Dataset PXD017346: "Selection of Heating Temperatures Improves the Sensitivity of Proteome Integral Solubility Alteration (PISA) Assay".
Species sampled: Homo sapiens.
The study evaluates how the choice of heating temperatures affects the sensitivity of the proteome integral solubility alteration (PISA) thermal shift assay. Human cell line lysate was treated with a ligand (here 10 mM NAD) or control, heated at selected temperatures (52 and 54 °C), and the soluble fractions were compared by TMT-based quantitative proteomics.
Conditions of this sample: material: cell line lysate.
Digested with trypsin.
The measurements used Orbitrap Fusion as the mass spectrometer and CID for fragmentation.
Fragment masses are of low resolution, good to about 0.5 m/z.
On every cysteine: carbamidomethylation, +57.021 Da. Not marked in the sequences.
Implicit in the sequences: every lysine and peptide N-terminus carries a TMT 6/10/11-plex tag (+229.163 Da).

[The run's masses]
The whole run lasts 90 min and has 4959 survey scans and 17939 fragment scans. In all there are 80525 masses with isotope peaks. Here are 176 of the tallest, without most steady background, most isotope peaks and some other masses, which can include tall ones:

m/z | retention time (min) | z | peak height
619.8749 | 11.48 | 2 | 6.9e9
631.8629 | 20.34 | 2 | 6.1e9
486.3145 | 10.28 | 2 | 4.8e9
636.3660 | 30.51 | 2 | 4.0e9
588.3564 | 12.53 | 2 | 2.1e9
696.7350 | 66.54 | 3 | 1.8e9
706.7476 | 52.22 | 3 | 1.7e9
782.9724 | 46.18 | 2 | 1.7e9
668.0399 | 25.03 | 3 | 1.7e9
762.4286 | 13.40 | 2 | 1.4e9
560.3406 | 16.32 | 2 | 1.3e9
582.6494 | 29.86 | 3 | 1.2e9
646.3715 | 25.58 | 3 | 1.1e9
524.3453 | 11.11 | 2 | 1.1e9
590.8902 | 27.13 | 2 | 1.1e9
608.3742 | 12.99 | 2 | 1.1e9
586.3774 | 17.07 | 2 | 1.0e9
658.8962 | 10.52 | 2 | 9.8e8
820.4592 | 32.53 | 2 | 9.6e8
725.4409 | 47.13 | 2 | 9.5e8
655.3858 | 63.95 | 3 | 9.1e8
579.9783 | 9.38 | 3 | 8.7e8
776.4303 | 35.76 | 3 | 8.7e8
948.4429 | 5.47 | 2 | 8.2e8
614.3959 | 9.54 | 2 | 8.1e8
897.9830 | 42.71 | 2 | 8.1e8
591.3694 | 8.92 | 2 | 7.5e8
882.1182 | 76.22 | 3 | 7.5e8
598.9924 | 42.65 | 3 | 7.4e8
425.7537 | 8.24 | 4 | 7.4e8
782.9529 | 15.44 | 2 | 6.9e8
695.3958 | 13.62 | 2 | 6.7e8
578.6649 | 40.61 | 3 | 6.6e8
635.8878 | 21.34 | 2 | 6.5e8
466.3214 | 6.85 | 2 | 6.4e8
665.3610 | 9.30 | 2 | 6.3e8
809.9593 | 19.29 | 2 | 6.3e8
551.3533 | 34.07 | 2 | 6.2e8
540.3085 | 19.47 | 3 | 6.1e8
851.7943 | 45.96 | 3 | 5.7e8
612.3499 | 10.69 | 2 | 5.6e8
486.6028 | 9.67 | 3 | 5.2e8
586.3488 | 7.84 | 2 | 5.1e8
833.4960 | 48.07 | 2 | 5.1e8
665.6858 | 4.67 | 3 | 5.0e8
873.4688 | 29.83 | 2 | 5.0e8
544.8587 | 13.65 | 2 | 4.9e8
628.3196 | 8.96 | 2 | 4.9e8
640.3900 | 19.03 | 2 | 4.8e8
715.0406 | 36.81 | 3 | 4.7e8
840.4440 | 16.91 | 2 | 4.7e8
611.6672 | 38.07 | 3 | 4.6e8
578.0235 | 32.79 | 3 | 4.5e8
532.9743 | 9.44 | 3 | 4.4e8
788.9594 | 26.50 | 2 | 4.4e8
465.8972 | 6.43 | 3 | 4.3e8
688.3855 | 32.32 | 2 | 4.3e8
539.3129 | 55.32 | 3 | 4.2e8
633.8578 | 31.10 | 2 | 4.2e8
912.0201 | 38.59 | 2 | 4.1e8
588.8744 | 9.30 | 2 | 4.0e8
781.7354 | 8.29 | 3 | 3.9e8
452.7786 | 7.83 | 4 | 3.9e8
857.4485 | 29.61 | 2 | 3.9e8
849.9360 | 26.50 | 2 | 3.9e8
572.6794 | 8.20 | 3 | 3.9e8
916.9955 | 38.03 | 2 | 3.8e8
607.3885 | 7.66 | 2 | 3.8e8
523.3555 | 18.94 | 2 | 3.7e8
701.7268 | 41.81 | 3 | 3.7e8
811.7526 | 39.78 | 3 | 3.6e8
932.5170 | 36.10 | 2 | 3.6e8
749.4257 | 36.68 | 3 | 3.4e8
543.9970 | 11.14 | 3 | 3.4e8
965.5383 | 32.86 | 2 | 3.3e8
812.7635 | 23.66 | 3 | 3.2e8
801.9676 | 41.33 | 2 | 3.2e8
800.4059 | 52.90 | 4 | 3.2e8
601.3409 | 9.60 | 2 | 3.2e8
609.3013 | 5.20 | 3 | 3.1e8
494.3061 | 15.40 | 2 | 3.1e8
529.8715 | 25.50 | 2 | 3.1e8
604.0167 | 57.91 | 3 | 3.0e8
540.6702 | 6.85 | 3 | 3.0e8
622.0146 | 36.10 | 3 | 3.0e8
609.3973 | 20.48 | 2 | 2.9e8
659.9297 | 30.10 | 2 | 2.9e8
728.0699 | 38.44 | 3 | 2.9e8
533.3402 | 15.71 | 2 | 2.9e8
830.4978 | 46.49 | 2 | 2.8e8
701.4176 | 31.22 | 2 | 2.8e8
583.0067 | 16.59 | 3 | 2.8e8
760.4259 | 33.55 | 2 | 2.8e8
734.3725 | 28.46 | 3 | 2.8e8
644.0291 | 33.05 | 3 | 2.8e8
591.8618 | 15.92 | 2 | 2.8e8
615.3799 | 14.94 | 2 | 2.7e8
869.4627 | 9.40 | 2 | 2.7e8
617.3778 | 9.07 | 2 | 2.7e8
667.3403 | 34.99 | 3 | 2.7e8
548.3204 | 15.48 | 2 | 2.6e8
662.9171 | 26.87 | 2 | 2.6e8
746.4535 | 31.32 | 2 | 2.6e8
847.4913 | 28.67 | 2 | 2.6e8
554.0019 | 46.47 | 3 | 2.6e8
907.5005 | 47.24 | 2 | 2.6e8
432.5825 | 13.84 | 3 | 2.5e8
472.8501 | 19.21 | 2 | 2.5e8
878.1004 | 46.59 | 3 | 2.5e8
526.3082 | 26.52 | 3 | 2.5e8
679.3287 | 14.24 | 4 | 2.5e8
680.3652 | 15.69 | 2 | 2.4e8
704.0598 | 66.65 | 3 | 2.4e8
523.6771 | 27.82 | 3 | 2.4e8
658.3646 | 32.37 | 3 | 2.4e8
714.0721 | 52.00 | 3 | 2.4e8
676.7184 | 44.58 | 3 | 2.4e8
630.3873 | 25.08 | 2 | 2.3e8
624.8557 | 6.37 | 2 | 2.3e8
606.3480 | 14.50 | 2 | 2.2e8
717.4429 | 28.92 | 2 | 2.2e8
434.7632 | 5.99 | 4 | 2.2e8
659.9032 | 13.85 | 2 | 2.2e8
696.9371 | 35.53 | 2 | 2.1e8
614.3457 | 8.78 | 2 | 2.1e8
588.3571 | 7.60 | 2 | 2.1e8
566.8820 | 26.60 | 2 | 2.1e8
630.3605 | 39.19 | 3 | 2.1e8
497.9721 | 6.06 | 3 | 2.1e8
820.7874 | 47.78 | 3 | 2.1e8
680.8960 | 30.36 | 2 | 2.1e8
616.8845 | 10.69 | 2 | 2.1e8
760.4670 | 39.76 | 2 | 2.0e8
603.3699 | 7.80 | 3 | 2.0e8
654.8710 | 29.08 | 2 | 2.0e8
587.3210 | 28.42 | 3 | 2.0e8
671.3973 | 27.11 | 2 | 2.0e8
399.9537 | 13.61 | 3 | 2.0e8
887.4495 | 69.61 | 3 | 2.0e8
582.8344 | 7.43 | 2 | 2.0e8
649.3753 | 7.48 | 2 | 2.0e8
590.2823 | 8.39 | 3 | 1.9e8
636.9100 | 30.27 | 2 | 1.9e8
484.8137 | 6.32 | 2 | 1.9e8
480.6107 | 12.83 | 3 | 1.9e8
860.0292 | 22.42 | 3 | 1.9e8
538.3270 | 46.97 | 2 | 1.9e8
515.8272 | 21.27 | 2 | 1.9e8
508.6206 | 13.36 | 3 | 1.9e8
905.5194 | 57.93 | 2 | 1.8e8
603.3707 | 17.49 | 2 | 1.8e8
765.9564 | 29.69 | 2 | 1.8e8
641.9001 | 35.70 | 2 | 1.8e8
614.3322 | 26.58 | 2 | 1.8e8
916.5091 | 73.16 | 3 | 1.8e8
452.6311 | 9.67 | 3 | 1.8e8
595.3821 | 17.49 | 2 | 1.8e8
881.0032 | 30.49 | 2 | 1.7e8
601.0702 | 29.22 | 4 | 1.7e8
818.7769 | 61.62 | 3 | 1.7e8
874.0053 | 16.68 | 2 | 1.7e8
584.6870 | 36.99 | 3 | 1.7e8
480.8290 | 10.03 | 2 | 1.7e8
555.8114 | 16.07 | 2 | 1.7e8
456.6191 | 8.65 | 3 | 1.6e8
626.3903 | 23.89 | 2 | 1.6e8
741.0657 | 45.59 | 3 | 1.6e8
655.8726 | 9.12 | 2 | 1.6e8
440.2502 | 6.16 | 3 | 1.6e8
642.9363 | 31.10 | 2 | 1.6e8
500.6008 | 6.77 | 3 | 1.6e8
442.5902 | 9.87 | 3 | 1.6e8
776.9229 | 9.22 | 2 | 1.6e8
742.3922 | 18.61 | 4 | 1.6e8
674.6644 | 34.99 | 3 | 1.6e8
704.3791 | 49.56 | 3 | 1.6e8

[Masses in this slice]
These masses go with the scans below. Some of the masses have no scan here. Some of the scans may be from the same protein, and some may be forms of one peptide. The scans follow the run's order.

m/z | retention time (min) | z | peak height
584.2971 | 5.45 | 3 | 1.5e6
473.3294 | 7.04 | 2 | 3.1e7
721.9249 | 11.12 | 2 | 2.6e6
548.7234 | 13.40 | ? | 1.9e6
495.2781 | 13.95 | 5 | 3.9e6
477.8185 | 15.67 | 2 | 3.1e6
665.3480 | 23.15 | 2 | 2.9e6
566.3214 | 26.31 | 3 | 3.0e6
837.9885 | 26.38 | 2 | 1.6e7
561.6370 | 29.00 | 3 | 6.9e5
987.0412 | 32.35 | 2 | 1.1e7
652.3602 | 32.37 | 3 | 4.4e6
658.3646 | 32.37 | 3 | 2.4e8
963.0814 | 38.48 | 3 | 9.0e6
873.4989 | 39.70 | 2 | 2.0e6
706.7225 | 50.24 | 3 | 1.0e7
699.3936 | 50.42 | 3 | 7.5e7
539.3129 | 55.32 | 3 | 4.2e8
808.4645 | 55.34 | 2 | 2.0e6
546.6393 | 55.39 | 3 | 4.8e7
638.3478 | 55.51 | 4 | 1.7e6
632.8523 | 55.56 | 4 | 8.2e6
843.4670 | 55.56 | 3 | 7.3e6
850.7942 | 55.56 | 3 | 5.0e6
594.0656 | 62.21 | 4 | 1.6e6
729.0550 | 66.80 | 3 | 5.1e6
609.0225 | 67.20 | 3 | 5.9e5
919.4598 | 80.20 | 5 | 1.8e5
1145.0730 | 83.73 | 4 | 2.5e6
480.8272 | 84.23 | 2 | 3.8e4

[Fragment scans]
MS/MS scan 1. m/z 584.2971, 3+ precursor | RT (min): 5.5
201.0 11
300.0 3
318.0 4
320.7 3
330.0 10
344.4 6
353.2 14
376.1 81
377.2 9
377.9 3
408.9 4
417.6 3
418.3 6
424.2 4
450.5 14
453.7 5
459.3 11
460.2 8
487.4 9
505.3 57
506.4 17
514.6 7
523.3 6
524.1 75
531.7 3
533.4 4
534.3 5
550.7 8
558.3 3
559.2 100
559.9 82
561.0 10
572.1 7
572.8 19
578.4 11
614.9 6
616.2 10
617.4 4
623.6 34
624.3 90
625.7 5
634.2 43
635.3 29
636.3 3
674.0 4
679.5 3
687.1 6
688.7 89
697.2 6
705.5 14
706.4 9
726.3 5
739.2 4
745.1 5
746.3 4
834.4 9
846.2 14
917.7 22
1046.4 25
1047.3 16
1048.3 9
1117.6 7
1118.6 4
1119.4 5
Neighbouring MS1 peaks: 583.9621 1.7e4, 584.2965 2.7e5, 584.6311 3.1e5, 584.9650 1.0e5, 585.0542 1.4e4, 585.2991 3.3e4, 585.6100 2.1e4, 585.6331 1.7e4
Identified fragments: 376.1 y1+ +K, 505.3 y2+ +E, 634.2 y3+ +E, 705.5 y4+ +A, 353.2 y4++, 834.4 y5+ +E, 417.6 y5++, 745.1 b5+, 846.2 b6+ +T, 459.3 b7++ +A, 1046.4 b8+ +E, 524.1 b8++, 1117.6 b9+ +A, 559.2 b9++, 623.6 b10++ +E, 688.7 b11++ +E, 616.2 y3-H2O+, 514.6 b8-H2O++, 578.4 parent-H2O+++, 377.2 y1+ iso1, 506.4 y2+ iso1, 1047.3 b8+ iso1, 1118.6 b9+ iso1
Possible peptides:
  EGEEATAEAEEK	very strong, 99%
From: Protein flightless-1 homolog (FLII, Q13045)

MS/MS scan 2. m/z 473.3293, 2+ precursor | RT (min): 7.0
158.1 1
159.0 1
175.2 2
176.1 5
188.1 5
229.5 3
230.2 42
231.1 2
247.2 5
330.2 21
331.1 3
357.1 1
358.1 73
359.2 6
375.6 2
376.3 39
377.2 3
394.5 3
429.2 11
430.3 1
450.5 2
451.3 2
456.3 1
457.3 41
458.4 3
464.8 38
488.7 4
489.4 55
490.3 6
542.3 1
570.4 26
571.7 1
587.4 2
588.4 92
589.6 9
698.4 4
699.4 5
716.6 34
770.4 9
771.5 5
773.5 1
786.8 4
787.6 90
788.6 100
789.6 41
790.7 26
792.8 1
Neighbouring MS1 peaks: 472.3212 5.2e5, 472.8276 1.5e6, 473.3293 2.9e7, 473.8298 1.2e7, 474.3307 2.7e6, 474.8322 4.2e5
Identified fragments: no ion series assigned
Possible peptides: none found

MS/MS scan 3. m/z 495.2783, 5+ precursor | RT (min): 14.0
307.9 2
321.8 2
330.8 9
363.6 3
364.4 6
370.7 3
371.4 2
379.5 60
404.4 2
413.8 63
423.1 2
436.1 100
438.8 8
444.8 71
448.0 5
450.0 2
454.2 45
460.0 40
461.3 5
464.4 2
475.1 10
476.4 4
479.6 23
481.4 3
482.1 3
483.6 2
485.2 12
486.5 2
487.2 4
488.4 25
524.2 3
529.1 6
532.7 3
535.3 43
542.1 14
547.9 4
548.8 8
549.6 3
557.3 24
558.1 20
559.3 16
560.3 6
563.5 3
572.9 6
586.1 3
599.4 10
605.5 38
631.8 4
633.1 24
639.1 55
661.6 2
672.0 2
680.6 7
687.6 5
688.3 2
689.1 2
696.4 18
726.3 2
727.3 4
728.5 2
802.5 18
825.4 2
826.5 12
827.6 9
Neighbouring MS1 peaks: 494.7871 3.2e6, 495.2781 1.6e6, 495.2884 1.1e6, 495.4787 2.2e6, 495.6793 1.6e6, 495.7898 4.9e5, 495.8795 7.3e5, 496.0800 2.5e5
Identified fragments: no ion series assigned
Possible peptides: no confident match

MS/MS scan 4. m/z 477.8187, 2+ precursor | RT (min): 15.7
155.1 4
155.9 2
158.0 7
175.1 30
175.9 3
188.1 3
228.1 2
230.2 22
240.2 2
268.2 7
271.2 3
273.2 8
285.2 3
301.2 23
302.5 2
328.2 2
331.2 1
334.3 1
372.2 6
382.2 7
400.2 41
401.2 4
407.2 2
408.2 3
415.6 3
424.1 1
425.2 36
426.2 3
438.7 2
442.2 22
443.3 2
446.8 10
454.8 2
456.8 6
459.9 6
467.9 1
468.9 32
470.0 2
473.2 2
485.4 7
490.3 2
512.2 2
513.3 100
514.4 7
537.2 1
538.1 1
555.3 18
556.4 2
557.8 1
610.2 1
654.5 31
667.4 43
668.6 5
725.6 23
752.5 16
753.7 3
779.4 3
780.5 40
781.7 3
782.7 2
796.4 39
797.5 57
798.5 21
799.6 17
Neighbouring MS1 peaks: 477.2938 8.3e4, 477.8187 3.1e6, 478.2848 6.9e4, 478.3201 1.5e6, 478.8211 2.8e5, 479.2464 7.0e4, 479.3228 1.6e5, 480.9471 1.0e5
Identified fragments: 175.1 y1+ +R, 442.2 y4+ +PGL, 555.3 y5+ +I, 654.5 y6+ +V, 301.2 b1+ +A, 400.2 b2+ +V, 513.3 b3+ +I, 667.4 b5+ +PG, 780.5 b6+ +L, 158.0 y1-NH3+, 271.2 y2-NH3+, 425.2 y4-NH3+, 382.2 b2-H2O+, 273.2 a1+, 372.2 a2+, 485.4 a3+, 752.5 a6+, 468.9 parent-H2O++, 401.2 b2+ iso1, 426.2 y4-NH3+ iso1, 443.3 y4+ iso1, 514.4 b3+ iso1, 556.4 y5+ iso1, 668.6 b5+ iso1
Possible peptides:
  AVIPGLR	very strong, 98%
From: Receptor-type tyrosine-protein phosphatase eta (PTPRJ, Q12913)

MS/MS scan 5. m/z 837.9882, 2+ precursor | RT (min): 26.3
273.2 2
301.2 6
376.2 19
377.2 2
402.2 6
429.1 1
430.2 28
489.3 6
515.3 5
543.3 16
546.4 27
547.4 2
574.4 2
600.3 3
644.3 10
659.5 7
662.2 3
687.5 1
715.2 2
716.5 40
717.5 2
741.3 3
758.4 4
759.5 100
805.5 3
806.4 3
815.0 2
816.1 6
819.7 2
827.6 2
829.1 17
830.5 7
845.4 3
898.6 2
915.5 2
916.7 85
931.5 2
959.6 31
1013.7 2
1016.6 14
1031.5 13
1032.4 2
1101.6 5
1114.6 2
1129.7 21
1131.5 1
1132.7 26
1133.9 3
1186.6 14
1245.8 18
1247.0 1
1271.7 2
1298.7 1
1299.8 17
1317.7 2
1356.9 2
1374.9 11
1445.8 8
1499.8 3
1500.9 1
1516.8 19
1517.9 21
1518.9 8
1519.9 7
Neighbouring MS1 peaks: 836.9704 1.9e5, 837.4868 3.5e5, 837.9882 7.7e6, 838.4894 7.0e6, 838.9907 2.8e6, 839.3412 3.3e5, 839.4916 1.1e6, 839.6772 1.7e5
Identified fragments: 376.2 y1+ +K, 489.3 y2+ +L, 546.4 y3+ +G, 659.5 y4+ +L, 716.5 y5+ +G, 845.4 y6+ +E, 916.7 y7+ +A, 1031.5 y8+ +D, 1132.7 y9+ +T, 1245.8 y10+ +I, 1374.9 y11+ +E, 301.2 b1+ +A, 430.2 b2+ +E, 543.3 b3+ +I, 644.3 b4+ +T, 759.5 b5+ +D, 830.5 b6+ +A, 959.6 b7+ +E, 1016.6 b8+ +G, 1129.7 b9+ +L, 1186.6 b10+ +G, 1299.8 b11+ +L, 827.6 y6-H2O+, 898.6 y7-H2O+, 1013.7 y8-H2O+, 1114.6 y9-H2O+, 741.3 b5-H2O+, 273.2 a1+, 402.2 a2+, 515.3 a3+, 931.5 a7+, 1101.6 a9+, 829.1 parent-H2O++, 377.2 y1+ iso1, 547.4 y3+ iso1, 717.5 y5+ iso1, 1032.4 y8+ iso1, 1133.9 y9+ iso1
Possible peptides:
  AEITDAEGLGLK	very strong, 99%
From: Dynactin subunit 1 (DCTN1, Q14203)

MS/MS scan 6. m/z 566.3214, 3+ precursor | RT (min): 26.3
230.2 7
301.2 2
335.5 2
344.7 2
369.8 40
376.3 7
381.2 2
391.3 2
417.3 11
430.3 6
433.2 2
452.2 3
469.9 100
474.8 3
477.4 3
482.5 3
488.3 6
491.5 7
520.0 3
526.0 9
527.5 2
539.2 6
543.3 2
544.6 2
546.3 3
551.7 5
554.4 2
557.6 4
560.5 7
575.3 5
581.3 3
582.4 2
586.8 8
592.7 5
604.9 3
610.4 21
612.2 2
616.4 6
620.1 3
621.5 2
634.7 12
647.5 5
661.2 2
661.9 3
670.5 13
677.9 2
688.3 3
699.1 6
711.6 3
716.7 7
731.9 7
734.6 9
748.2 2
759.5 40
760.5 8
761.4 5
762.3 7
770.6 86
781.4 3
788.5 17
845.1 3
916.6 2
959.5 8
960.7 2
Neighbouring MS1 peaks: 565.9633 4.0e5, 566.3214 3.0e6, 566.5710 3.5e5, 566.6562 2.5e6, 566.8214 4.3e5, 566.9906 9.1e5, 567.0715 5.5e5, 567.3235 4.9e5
Compared with scan 5, this peptide measures about 21.98 Da heavier. Shared peaks include that scan's b2+, b3+, b5+, y1+, y3+ and y5+.
Identified fragments: 376.3 y1+ +K, 546.3 y3+ +GL, 716.7 y5+ +GL, 469.9 y7++ +AE(na), 634.7 y10++ +ITD, 699.1 y11++ +E, 430.3 b2+ +AE, 543.3 b3+ +I, 759.5 b5+ +TD, 604.9 b10++, 760.5 b5+ iso1
Possible peptides:
  AEITDAEGLGLK with a sodium ion in place of a proton (+21.982 Da) (unlocalised)	strong, 90%
From: Dynactin subunit 1 (DCTN1, Q14203)

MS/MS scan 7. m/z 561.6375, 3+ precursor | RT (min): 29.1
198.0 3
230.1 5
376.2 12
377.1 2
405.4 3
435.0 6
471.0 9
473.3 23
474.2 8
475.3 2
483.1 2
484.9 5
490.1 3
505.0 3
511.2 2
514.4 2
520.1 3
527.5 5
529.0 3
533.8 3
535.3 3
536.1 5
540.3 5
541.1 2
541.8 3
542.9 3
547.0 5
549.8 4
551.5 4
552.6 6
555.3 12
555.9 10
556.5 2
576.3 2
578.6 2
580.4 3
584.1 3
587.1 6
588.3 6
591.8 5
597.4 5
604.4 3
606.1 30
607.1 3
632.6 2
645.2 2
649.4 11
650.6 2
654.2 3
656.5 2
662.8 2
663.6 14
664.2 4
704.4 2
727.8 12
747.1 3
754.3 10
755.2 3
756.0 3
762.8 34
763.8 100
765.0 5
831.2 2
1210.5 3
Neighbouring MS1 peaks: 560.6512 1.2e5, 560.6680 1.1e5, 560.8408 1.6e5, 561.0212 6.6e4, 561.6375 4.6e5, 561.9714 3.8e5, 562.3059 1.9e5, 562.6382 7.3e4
Identified fragments: 376.2 y1+ +K, 540.3 y7++, 649.4 y9++ +SM, 604.4 b4+, 473.3 y2+ or b3+, 606.1 y8++ or b9++, 555.9 parent-H2O+++, 377.1 y1+ iso1
Possible peptides:
  GVSMPNMLEPK with a sodium ion in place of a proton (+21.982 Da) (unlocalised)	weak, 55%
  something else	weak, 45%
From: Actin-binding LIM protein 1 (ABLIM1, O14639), if the peptide is right

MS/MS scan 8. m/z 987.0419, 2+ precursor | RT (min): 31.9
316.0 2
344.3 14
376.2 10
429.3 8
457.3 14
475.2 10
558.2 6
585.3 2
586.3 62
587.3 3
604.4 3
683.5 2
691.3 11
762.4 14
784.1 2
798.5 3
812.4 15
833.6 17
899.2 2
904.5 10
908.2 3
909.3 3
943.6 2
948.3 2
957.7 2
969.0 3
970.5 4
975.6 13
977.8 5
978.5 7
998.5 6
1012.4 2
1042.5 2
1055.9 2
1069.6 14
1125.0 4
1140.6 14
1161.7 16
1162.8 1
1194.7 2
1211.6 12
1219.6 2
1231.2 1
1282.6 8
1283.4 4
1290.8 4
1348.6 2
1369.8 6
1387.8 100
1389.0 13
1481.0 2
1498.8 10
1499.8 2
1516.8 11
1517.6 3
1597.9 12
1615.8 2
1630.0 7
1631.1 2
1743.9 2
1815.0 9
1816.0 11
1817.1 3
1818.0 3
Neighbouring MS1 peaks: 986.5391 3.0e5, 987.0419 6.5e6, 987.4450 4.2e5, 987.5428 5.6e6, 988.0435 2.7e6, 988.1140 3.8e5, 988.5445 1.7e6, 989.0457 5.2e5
Identified fragments: 376.2 y1+ +K, 475.2 y2+ +V, 604.4 y3+ +E, 691.3 y4+ +S, 762.4 y5+ +A, 833.6 y6+ +A, 904.5 y7+ +A, 975.6 y8+ +A, 1161.7 y9+ +W, 1290.8 y10+ +E, 1387.8 y11+ +P, 1516.8 y12+ +E, 1630.0 y13+ +L, 344.3 b1+ +N, 457.3 b2+ +L, 586.3 b3+ +E, 683.5 b4+ +P, 812.4 b5+ +E, 998.5 b6+ +W, 1069.6 b7+ +A, 1140.6 b8+ +A, 1211.6 b9+ +A, 1282.6 b10+ +A, 1498.8 b12+ +SE, 1597.9 b13+ +V, 957.7 y8-H2O+, 1194.7 b9-NH3+, 429.3 a2+, 558.2 a3+, 970.5 a6+, 1162.8 y9+ iso1, 1631.1 y13+ iso1
Possible peptides:
  NLEPEWAAAASEVK	very strong, 99%
From: Protein disulfide-isomerase A6 (PDIA6, Q15084)

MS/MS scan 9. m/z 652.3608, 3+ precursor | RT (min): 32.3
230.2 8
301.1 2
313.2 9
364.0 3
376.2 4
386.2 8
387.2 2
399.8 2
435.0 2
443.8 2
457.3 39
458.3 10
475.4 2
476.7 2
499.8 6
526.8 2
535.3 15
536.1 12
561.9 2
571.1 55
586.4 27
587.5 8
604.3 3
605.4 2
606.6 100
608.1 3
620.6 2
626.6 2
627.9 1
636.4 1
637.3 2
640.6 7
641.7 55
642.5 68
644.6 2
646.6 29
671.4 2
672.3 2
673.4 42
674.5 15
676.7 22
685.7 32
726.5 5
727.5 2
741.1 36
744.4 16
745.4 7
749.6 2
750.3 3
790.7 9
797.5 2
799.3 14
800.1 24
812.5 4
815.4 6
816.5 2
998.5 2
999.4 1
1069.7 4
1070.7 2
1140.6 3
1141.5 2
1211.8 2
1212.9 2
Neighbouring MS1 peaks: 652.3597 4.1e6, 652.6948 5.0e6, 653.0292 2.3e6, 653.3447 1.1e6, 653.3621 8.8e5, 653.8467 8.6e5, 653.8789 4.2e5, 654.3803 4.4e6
Against scan 8, this peptide measures about 18.01 Da lighter. Shared peaks include scan 8's b2+, b3+, b5+, b6+, b7+, b8+, y1+ and y3+. Shifted by that mass: scan 8's y4+ to 673.4, y5+ to 744.4, y6+ to 815.4.
Identified fragments: 376.2 y1+ +K, 604.3 y3+ +EV, 673.4 y4+ +S(-h2o), 744.4 y5+ +A, 815.4 y6+ +A, 685.7 y11++, 750.3 y12++ +E, 457.3 b2+ +NL, 586.4 b3+ +E, 812.5 b5+ +PE, 998.5 b6+ +W, 1069.7 b7+ +A, 535.3 b7++, 1140.6 b8+ +A, 571.1 b8++, 606.6 b9++ +A, 641.7 b10++ +A, 741.1 b12++ +S(-h2o)E, 790.7 b13++ +V, 726.5 y5-H2O+, 561.9 b8-H2O++, 676.7 b11++ or y11-H2O++, 646.6 parent-H2O+++, 458.3 b2+ iso1, 587.5 b3+ iso1, 674.5 y4+ iso1, 727.5 y5-H2O+ iso1, 745.4 y5+ iso1, 816.5 y6+ iso1, 999.4 b6+ iso1, 1070.7 b7+ iso1
Possible peptides:
  NLEPEWAAAAS(-h2o)EVK	strong, 90%
From: Protein disulfide-isomerase A6 (PDIA6, Q15084)

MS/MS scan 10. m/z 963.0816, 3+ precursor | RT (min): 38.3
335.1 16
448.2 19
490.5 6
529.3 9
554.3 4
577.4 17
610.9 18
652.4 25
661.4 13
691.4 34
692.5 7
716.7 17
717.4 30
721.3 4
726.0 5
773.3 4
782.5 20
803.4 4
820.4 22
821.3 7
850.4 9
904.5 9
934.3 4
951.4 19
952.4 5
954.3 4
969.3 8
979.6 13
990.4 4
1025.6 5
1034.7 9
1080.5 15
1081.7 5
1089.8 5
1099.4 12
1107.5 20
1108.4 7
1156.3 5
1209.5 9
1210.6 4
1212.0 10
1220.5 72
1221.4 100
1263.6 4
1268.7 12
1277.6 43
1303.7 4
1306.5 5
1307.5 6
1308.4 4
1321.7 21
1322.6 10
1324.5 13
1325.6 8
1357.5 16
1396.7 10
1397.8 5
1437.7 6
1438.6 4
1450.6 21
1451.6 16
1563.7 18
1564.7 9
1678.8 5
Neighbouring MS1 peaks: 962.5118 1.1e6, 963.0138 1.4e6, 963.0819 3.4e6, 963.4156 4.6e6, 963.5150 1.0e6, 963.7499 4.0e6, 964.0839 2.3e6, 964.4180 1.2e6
Identified fragments: 335.1 y2+ +CR, 448.2 y3+ +I, 577.4 y4+ +E, 691.4 y5+ +N, 820.4 y6+ +E, 951.4 y7+ +M, 1080.5 y8+ +E, 1209.5 y9+ +E, 1324.5 y10+ +D, 1437.7 y11+ +L, 721.3 b5+, 850.4 b6+ +E, 979.6 b7+ +E, 1107.5 b8+ +Q, 610.9 b9++ +L, 1321.7 b10+ +T, 661.4 b10++, 1450.6 b11+ +E, 726.0 b11++, 1563.7 b12+ +L, 782.5 b12++, 1678.8 b13+ +D, 904.5 b14++ +E, 969.3 b15++ +E, 1034.7 b16++ +M, 1099.4 b17++ +E, 1357.5 b21++, 803.4 y6-NH3+, 934.3 y7-NH3+, 1306.5 y10-H2O+, 1307.5 y10-NH3+, 1303.7 b10-H2O+, 1025.6 b16-H2O++, 1220.5 b9+ or b19++, 692.5 y5+ iso1, 821.3 y6+ iso1, 952.4 y7+ iso1, 1108.4 b8+ iso1, 1210.6 y9+ iso1, 1308.4 y10-NH3+ iso1, 1322.6 b10+ iso1, 1325.6 y10+ iso1, 1438.6 y11+ iso1, 1451.6 b11+ iso1, 1564.7 b12+ iso1
Possible peptides:
  SSSDDEEQLTELDEEMENEICR	very strong, 99%
From: Protein SAAL1 (SAAL1, Q96ER3)

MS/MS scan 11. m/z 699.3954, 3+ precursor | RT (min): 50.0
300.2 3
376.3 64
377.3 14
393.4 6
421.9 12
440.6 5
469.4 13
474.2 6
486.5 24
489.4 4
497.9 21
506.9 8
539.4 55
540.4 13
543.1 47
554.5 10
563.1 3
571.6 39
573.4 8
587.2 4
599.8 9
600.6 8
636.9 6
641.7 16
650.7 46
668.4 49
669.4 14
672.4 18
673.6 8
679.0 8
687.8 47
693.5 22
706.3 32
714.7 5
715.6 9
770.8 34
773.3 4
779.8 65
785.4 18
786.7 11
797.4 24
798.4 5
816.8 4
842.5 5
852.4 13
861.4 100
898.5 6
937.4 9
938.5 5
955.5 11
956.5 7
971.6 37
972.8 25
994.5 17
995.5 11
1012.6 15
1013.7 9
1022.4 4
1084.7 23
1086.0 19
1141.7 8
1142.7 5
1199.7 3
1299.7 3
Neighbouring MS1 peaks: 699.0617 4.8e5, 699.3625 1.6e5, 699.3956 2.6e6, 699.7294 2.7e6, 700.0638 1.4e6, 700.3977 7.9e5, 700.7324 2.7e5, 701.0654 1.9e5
Identified fragments: 376.3 y1+ +K, 539.4 y2+ +Y, 668.4 y3+ +E, 797.4 y4+ +E, 898.5 y5+ +T, 955.5 y6+ +G, 1012.6 y7+ +G, 506.9 y7++, 474.2 b2+ +MI, 573.4 b3+ +V, 672.4 b4+ +V, 785.4 b5+ +L, 842.5 b6+ +G, 421.9 b6++, 971.6 b7+ +E, 486.5 b7++, 1084.7 b8+ +I, 543.1 b8++, 1141.7 b9+ +G, 571.6 b9++, 599.8 b10++ +G, 1299.7 b11+ +T, 650.7 b11++, 779.8 b13++ +EE, 861.4 b14++ +Y, 937.4 y6-H2O+, 994.5 y7-H2O+, 497.9 y7-H2O++, 554.5 y8-H2O++, 852.4 b14-H2O++ or b14-NH3++, 693.5 parent-H2O+++, 377.3 y1+ iso1, 540.4 y2+ iso1, 669.4 y3+ iso1, 798.4 y4+ iso1, 956.5 y6+ iso1, 995.5 y7-H2O+ iso1, 1013.7 y7+ iso1, 1142.7 b9+ iso1
Possible peptides:
  MIVVLGEIGGTEEYK	very strong, 99%
From: ATP-citrate synthase (ACLY, P53396)

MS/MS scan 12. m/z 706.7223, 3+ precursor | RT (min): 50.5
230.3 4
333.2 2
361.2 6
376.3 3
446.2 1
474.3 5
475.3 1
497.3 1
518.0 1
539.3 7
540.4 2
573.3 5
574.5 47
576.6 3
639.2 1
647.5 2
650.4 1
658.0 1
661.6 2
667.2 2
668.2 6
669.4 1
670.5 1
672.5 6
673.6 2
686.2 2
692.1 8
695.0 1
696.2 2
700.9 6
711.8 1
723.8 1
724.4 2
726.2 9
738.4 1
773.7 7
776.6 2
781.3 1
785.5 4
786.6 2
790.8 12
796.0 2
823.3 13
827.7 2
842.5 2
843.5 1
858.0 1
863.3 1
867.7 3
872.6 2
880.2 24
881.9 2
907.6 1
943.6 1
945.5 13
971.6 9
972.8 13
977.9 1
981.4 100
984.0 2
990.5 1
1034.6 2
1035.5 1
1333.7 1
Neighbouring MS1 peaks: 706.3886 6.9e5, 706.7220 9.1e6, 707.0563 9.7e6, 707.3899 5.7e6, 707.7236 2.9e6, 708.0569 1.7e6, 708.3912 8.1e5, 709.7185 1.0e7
Relative to scan 11, the neutral mass is about 21.98 Da heavier. The peaks in common include that scan's b3+, b4+, b5+, b6+, b7+, y1+, y2+ and y3+. Shifted by that mass, divided by the ion's charge: scan 11's b13++ to 790.8, y7+ to 1034.6.
Identified fragments: 376.3 y1+ +K, 539.3 y2+ +Y, 668.2 y3+ +E, 1034.6 y7+, 574.5 y8++ +I, 667.2 y10++ +GE, 773.7 y12++ +VL, 823.3 y13++ +V, 361.2 b1+ +M, 474.3 b2+ +I, 573.3 b3+ +V, 672.5 b4+ +V, 785.5 b5+ +L, 842.5 b6+ +G, 971.6 b7+ +E, 726.2 b12++, 790.8 b13++ +E, 700.9 parent-H2O+++, 475.3 b2+ iso1, 540.4 y2+ iso1, 669.4 y3+ iso1, 673.6 b4+ iso1, 786.6 b5+ iso1, 843.5 b6+ iso1, 1035.5 y7+ iso1
Possible peptides:
  MIVVLGEIGGTEEYK with a sodium ion in place of a proton (+21.982 Da) (unlocalised)	strong, 90%
From: ATP-citrate synthase (ACLY, P53396)

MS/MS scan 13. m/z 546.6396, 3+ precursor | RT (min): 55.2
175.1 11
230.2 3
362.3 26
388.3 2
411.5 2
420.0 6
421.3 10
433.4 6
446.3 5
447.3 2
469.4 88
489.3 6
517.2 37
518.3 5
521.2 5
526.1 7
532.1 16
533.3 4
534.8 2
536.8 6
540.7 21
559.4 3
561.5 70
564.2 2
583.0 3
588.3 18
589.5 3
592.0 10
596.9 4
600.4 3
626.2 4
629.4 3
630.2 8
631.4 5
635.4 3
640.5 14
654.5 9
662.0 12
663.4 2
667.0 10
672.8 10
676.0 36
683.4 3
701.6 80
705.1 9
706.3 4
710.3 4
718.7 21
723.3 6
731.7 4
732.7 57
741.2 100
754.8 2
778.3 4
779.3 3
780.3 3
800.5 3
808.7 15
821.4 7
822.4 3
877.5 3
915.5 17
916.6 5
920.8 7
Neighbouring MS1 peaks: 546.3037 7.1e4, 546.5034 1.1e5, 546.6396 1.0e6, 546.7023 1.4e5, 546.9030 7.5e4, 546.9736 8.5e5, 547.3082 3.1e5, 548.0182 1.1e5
Identified fragments: no ion series assigned
Possible peptides: no peptide assigned

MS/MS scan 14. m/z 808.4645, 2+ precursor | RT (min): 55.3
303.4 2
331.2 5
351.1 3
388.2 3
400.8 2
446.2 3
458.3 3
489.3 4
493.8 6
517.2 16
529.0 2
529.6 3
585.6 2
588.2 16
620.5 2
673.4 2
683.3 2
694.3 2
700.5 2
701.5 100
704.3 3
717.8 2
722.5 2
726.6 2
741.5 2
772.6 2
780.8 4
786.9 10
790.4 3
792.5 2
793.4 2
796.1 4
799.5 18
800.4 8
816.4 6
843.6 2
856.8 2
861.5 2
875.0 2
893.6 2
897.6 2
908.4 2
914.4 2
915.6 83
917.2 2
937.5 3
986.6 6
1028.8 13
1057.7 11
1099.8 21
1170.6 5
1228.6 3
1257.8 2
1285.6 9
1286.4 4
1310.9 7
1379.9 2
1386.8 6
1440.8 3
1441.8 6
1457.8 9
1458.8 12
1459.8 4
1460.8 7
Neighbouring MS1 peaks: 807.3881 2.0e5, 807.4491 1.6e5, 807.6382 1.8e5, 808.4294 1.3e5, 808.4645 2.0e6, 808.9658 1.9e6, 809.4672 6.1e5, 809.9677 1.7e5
Identified fragments: 446.2 y4+, 816.4 y8+, 915.6 y9+ +V, 1028.8 y10+ +I, 1099.8 y11+ +A, 1228.6 y12+ +E, 1285.6 y13+ +G, 331.2 b1+ +T, 388.2 b2+ +G, 517.2 b3+ +E, 588.2 b4+ +A, 986.6 b8+, 1057.7 b9+ +A, 1170.6 b10+ +L, 1257.8 b11+ +S, 1441.8 b13+ +AL, 489.3 a3+, 673.4 a5+, 772.6 a6+, 701.5 y7+ or b5+
Possible peptides:
  TGEAIVDAALSALR	very strong, 99%
From: Protein disulfide-isomerase A6 (PDIA6, Q15084)

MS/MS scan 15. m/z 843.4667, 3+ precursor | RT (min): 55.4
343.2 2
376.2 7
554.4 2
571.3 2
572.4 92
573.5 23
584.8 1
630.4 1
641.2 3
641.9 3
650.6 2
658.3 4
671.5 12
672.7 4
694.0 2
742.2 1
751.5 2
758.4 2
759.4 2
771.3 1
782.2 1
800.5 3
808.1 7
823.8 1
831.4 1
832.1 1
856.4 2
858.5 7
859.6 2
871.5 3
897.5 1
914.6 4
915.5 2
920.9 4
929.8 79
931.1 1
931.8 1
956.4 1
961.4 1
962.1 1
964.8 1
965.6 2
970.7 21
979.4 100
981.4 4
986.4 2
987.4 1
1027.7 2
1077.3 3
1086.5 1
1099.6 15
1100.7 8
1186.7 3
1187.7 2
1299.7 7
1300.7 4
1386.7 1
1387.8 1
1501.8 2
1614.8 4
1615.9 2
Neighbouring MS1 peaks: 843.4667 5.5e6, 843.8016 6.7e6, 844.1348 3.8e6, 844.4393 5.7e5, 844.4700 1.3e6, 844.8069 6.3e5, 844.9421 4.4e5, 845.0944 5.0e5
Identified fragments: 376.2 y1+ +K, 572.4 y3+ +PV, 671.5 y4+ +V, 800.5 y5+ +E, 914.6 y6+ +N, 343.2 b1+ +L, 758.4 b5+, 871.5 b6+ +L, 986.4 b7+ +D, 1099.6 b8+ +L, 1186.7 b9+ +S, 1299.7 b10+ +L, 650.6 b10++, 1386.7 b11+ +S, 751.5 b12++ +D, 1614.8 b13+ +L, 808.1 b13++, 929.8 b15++ +NE, 979.4 b16++ +V, 1077.3 b18++ +PV, 554.4 y3-H2O+, 573.5 y3+ iso1, 672.7 y4+ iso1, 915.5 y6+ iso1, 987.4 b7+ iso1, 1100.7 b8+ iso1, 1187.7 b9+ iso1, 1300.7 b10+ iso1, 1387.8 b11+ iso1, 1615.9 b13+ iso1
Possible peptides:
  LDGNELDLSLSDLNEVPVK	very strong, 99%
From: Leucine-rich repeat-containing protein 59 (LRRC59, Q96AG4)

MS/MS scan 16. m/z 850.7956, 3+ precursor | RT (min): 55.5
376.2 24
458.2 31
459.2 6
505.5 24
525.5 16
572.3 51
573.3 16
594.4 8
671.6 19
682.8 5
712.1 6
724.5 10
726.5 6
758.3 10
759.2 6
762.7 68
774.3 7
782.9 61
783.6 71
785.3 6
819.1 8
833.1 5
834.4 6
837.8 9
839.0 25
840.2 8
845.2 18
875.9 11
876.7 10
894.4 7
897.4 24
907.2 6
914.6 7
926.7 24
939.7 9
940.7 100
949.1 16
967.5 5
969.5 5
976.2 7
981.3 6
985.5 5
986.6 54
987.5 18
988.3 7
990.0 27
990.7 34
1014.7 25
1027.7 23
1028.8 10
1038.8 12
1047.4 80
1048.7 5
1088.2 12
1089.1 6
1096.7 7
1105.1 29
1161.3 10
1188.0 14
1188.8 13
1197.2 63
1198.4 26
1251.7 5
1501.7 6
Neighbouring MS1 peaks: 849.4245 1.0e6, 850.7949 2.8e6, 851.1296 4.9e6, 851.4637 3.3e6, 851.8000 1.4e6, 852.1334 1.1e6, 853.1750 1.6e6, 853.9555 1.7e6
Compared with scan 15, the neutral mass is about 21.99 Da heavier. Recurring here: that scan's b5+, b7+, y1+, y3+, y4+ and y6+. Shifted by that mass, divided by the ion's charge: that scan's b12++ to 762.7, b13++ to 819.1, b15++ to 940.7, b16++ to 990.0, b18++ to 1088.2.
Identified fragments: 376.2 y1+ +K, 572.3 y3+ +PV, 671.6 y4+ +V, 914.6 y6+ +NE, 1027.7 y7+ +L, 1251.7 y9+ +SD(na), 682.8 y10++ +L, 726.5 y11++ +S, 782.9 y12++ +L, 1047.4 y17++, 1105.1 y18++ +D, 458.2 b2+ +LD, 758.3 b5+ +GNE, 986.6 b7+ +LD, 762.7 b12++, 819.1 b13++ +L, 875.9 b14++ +N, 940.7 b15++ +E, 990.0 b16++ +V, 1038.8 b17++ +P, 1088.2 b18++ +V, 969.5 b7-NH3+, 897.4 y14++ or y6-NH3+, 845.2 parent-H2O+++, 459.2 b2+ iso1, 573.3 y3+ iso1, 759.2 b5+ iso1, 987.5 b7+ iso1, 1028.8 y7+ iso1
Possible peptides:
  LDGNELDLSLSDLNEVPVK with a sodium ion in place of a proton (+21.982 Da) (unlocalised)	strong, 90%
From: Leucine-rich repeat-containing protein 59 (LRRC59, Q96AG4)

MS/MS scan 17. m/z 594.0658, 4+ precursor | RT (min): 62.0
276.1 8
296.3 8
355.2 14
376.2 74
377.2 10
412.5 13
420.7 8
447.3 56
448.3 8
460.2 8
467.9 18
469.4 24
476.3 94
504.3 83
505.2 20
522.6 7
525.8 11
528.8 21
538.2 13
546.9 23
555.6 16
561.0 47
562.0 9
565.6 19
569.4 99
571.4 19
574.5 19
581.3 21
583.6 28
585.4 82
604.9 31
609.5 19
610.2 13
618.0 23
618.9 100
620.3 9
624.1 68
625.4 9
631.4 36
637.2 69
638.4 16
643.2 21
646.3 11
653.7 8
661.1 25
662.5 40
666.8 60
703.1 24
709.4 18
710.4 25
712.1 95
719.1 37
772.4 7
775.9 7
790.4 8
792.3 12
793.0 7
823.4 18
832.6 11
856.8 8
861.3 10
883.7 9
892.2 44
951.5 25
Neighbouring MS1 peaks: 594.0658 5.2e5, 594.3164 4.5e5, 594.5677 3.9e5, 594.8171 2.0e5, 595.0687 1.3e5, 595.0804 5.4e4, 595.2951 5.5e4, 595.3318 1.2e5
Identified fragments: 376.2 y1+ +K, 447.3 y2+ +A, 504.3 y3+ +G, 296.3 y4++ +S, 790.4 y6+ +QA, 469.4 y7++ +F, 525.8 y8++ +I, 583.6 y9++ +D, 618.9 y10++ +A, 712.1 y11++ +W, 775.9 y12++ +Q, 709.4 b4+, 823.4 b5+ +N, 951.5 b6+ +Q, 604.9 b8++ +WA, 719.1 b10++ +DI, 856.8 b12++ +FQ, 892.2 b13++ +A, 772.4 y6-H2O+, 662.5 b9++ or y5+, 448.3 y2+ iso1, 505.2 y3+ iso1
Possible peptides:
  FFNANQWADIFQASGAK	very strong, 99%
From: Plasma alpha-L-fucosidase (FUCA2, Q9BTY2)

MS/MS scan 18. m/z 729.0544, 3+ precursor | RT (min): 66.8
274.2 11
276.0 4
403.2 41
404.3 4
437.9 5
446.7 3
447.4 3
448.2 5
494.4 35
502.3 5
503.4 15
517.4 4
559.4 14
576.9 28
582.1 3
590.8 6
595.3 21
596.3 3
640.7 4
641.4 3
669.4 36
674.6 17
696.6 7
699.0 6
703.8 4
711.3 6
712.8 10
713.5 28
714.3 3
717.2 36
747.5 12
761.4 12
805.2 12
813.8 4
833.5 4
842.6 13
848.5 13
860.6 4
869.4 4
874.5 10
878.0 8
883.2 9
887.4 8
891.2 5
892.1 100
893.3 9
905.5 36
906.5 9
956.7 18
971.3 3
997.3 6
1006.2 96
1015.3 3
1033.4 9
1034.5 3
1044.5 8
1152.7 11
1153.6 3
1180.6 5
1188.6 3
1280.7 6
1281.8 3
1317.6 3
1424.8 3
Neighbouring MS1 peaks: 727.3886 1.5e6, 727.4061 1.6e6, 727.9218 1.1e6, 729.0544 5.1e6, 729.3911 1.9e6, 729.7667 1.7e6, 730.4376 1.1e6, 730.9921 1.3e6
Identified fragments: 274.2 y2+ +VR, 403.2 y3+ +E, 502.3 y4+ +V, 559.4 y5+ +G, 761.4 y7+ +SD, 848.5 y8+ +S, 905.5 y9+ +G, 1033.4 y10+ +Q, 517.4 y10++, 1180.6 y11+ +F, 590.8 y11++, 869.4 y16++, 448.2 b2+ +FA, 595.3 b3+ +F, 503.4 b7++, 1152.7 b8+ +F, 576.9 b8++, 1280.7 b9+ +Q, 669.4 b10++ +G, 1424.8 b11+ +S, 712.8 b11++, 842.6 b14++ +SDG, 892.1 b15++ +V, 956.7 b16++ +E, 1006.2 b17++ +V, 887.4 y9-H2O+, 874.5 b6-H2O+, 703.8 b11-H2O++, 833.5 b14-H2O++, 883.2 b15-H2O++, 674.6 y6+ or b4-H2O+, 747.5 y14++ or b12-H2O++, 805.2 b13-H2O++ or b5+, 404.3 y3+ iso1, 596.3 b3+ iso1, 906.5 y9+ iso1, 1034.5 y10+ iso1, 1153.6 b8+ iso1, 1281.8 b9+ iso1
Possible peptides:
  FAFPLSLFQGSSDGVEVR	very strong, 99%
From: Translation initiation factor eIF2B subunit epsilon (EIF2B5, Q13144)

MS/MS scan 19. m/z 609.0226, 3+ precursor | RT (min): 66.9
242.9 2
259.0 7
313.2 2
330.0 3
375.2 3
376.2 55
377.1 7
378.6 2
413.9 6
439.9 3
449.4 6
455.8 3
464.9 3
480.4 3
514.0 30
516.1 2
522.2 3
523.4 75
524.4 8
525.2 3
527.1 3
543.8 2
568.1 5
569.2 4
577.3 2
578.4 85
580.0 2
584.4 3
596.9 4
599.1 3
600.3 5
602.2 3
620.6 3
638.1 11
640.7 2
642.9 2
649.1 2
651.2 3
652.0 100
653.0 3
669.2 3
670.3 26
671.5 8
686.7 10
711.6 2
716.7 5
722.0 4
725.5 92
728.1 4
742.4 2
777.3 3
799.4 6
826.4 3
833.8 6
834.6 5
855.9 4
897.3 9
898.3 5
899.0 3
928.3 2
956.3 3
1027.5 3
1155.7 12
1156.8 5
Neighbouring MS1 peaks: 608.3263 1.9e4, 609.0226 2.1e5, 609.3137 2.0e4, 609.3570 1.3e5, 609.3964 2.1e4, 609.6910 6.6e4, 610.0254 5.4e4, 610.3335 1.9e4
Identified fragments: 376.2 y1+ +K, 523.4 y2+ +F, 670.3 y3+ +F, 799.4 y4+ +E, 928.3 y5+ +E, 826.4 b6+, 413.9 b6++, 897.3 b7+ +A, 449.4 b7++, 514.0 b8++ +E, 1155.7 b9+ +E, 578.4 b9++, 652.0 b10++ +F, 725.5 b11++ +F, 377.1 y1+ iso1, 524.4 y2+ iso1, 898.3 b7+ iso1, 1156.8 b9+ iso1
Possible peptides:
  LIALDAAEEFFK	very strong, 99%
From: Melanoregulin (MREG, Q8N565)

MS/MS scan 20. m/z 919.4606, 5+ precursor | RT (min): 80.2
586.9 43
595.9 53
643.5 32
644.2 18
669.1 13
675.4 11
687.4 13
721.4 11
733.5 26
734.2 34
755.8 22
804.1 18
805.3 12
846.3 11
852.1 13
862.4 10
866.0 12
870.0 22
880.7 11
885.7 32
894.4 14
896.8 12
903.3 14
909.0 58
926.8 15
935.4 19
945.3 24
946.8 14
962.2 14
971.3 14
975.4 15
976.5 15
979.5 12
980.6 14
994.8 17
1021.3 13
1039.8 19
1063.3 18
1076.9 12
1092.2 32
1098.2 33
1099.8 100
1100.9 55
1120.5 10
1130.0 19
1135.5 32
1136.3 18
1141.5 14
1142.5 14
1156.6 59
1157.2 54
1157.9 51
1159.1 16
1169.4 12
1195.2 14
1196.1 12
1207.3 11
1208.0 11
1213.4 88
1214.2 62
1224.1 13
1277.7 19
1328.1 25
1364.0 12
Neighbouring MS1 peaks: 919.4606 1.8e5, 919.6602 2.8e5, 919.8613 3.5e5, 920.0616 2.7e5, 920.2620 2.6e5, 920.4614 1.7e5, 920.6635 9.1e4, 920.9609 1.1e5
Identified fragments: 1099.8 y18++, 1156.6 y19++ +N, 1213.4 y20++ +L, 885.7 y22+++ +TQ, 1039.8 y26+++, 1135.5 y29+++ +LSS, 862.4 b6+, 975.4 b7+ +L, 1141.5 b19++
Possible peptides:
  LLM(ox)SDGLNTLSSFMLATQLNPLVEEEQLSSNCVCQIHR	strong, 85%
  something else	very weak, 15%
From: Replication protein A 70 kDa DNA-binding subunit (RPA1, P27694)

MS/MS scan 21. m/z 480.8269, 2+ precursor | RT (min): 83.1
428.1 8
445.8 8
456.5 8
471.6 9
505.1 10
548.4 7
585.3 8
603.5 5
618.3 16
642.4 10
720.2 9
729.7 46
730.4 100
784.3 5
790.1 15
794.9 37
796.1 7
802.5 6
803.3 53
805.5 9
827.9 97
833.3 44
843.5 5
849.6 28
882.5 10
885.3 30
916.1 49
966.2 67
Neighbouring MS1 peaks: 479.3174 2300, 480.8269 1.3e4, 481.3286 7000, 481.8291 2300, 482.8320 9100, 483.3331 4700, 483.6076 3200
Identified fragments: no ion series assigned
Possible peptides: unknown

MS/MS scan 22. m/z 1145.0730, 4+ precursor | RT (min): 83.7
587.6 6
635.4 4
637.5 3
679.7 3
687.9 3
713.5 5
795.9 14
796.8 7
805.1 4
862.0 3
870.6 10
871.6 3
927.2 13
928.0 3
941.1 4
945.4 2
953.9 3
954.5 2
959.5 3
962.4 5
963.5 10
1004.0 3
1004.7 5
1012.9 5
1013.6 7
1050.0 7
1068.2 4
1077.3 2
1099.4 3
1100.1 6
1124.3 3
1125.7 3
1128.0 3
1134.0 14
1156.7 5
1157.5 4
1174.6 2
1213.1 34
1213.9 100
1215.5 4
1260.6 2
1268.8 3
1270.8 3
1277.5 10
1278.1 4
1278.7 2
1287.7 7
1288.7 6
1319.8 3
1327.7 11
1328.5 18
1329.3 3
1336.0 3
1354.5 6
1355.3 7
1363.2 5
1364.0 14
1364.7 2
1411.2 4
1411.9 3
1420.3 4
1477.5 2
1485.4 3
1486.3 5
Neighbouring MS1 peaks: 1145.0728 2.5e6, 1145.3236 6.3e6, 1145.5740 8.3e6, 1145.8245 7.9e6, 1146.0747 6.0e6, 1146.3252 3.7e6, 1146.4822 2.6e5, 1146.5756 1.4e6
Relative to scan 20, this peptide measures about 16.00 Da lighter. Shared peaks include that scan's y20++. Shifted by that mass, divided by the ion's charge: scan 20's b7+ to 959.5, b19++ to 1134.0.
Identified fragments: 713.5 y5+, 1260.6 y10+, 1213.1 y20++, 1277.5 y21++ +Q, 1327.7 y22++ +T, 1485.4 y25++ +MLA, 959.5 b7+, 1174.6 b9+ +NT, 1287.7 b10+ +L, 870.6 b14++, 927.2 b15++ +L, 1134.0 b19++, 1270.8 b10-NH3+, 1288.7 b10+ iso1
Possible peptides:
  LLMSDGLNTLSSFMLATQLNPLVEEEQLSSNCVCQIHR	strong, 90%
From: Replication protein A 70 kDa DNA-binding subunit (RPA1, P27694)

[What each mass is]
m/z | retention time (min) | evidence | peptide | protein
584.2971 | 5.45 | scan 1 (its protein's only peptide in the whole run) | EGEEATAEAEEK | FLII (rests on one peptide)
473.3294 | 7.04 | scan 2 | no label | -
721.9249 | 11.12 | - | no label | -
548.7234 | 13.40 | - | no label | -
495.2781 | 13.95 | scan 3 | no label | -
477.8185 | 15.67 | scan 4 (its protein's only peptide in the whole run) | AVIPGLR | PTPRJ (rests on one peptide)
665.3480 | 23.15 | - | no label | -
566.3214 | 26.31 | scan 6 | AEITDAEGLGLK with a sodium ion in place of a proton (+21.982 Da); the site is not settled | DCTN1
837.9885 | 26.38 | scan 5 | AEITDAEGLGLK | DCTN1
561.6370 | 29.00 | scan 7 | GVSMPNMLEPK + a sodium ion in place of a proton (+21.982 Da) (site open) (uncertain) | ABLIM1, if the peptide is right
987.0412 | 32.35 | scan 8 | NLEPEWAAAASEVK | PDIA6
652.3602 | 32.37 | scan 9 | NLEPEWAAAAS(-h2o)EVK | PDIA6
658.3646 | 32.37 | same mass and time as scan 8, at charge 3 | NLEPEWAAAASEVK | PDIA6
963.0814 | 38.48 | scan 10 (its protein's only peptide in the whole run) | SSSDDEEQLTELDEEMENEICR | SAAL1 (rests on one peptide)
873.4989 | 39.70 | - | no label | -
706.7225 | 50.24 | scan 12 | MIVVLGEIGGTEEYK with a sodium ion in place of a proton (+21.982 Da) (unlocalised) | ACLY
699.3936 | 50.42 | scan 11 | MIVVLGEIGGTEEYK | ACLY
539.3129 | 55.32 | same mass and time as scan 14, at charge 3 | TGEAIVDAALSALR | PDIA6
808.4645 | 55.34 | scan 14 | TGEAIVDAALSALR | PDIA6
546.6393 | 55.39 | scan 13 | no label | -
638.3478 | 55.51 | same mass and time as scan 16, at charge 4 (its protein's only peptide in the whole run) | LDGNELDLSLSDLNEVPVK, carrying a sodium ion in place of a proton (+21.982 Da) at an undetermined site | LRRC59 (rests on one peptide)
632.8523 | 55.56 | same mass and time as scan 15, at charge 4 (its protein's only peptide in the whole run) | LDGNELDLSLSDLNEVPVK | LRRC59 (rests on one peptide)
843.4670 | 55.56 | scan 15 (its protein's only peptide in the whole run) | LDGNELDLSLSDLNEVPVK | LRRC59 (rests on one peptide)
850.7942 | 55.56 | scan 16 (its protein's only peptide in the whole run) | LDGNELDLSLSDLNEVPVK, carrying a sodium ion in place of a proton (+21.982 Da) at an undetermined site | LRRC59 (rests on one peptide)
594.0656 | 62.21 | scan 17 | FFNANQWADIFQASGAK | FUCA2
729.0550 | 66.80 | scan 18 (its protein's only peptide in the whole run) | FAFPLSLFQGSSDGVEVR | EIF2B5 (rests on one peptide)
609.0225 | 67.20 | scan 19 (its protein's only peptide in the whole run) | LIALDAAEEFFK | MREG (rests on one peptide)
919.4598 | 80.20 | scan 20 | LLM(ox)SDGLNTLSSFMLATQLNPLVEEEQLSSNCVCQIHR | RPA1
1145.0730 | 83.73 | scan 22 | LLMSDGLNTLSSFMLATQLNPLVEEEQLSSNCVCQIHR | RPA1
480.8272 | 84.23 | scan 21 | no label | -

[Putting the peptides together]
- Scans 8, 9 and 14: 2 peptides of Protein disulfide-isomerase A6 (PDIA6, Q15084). These scans cover residues 119-132 and 195-208 of its 440 residues.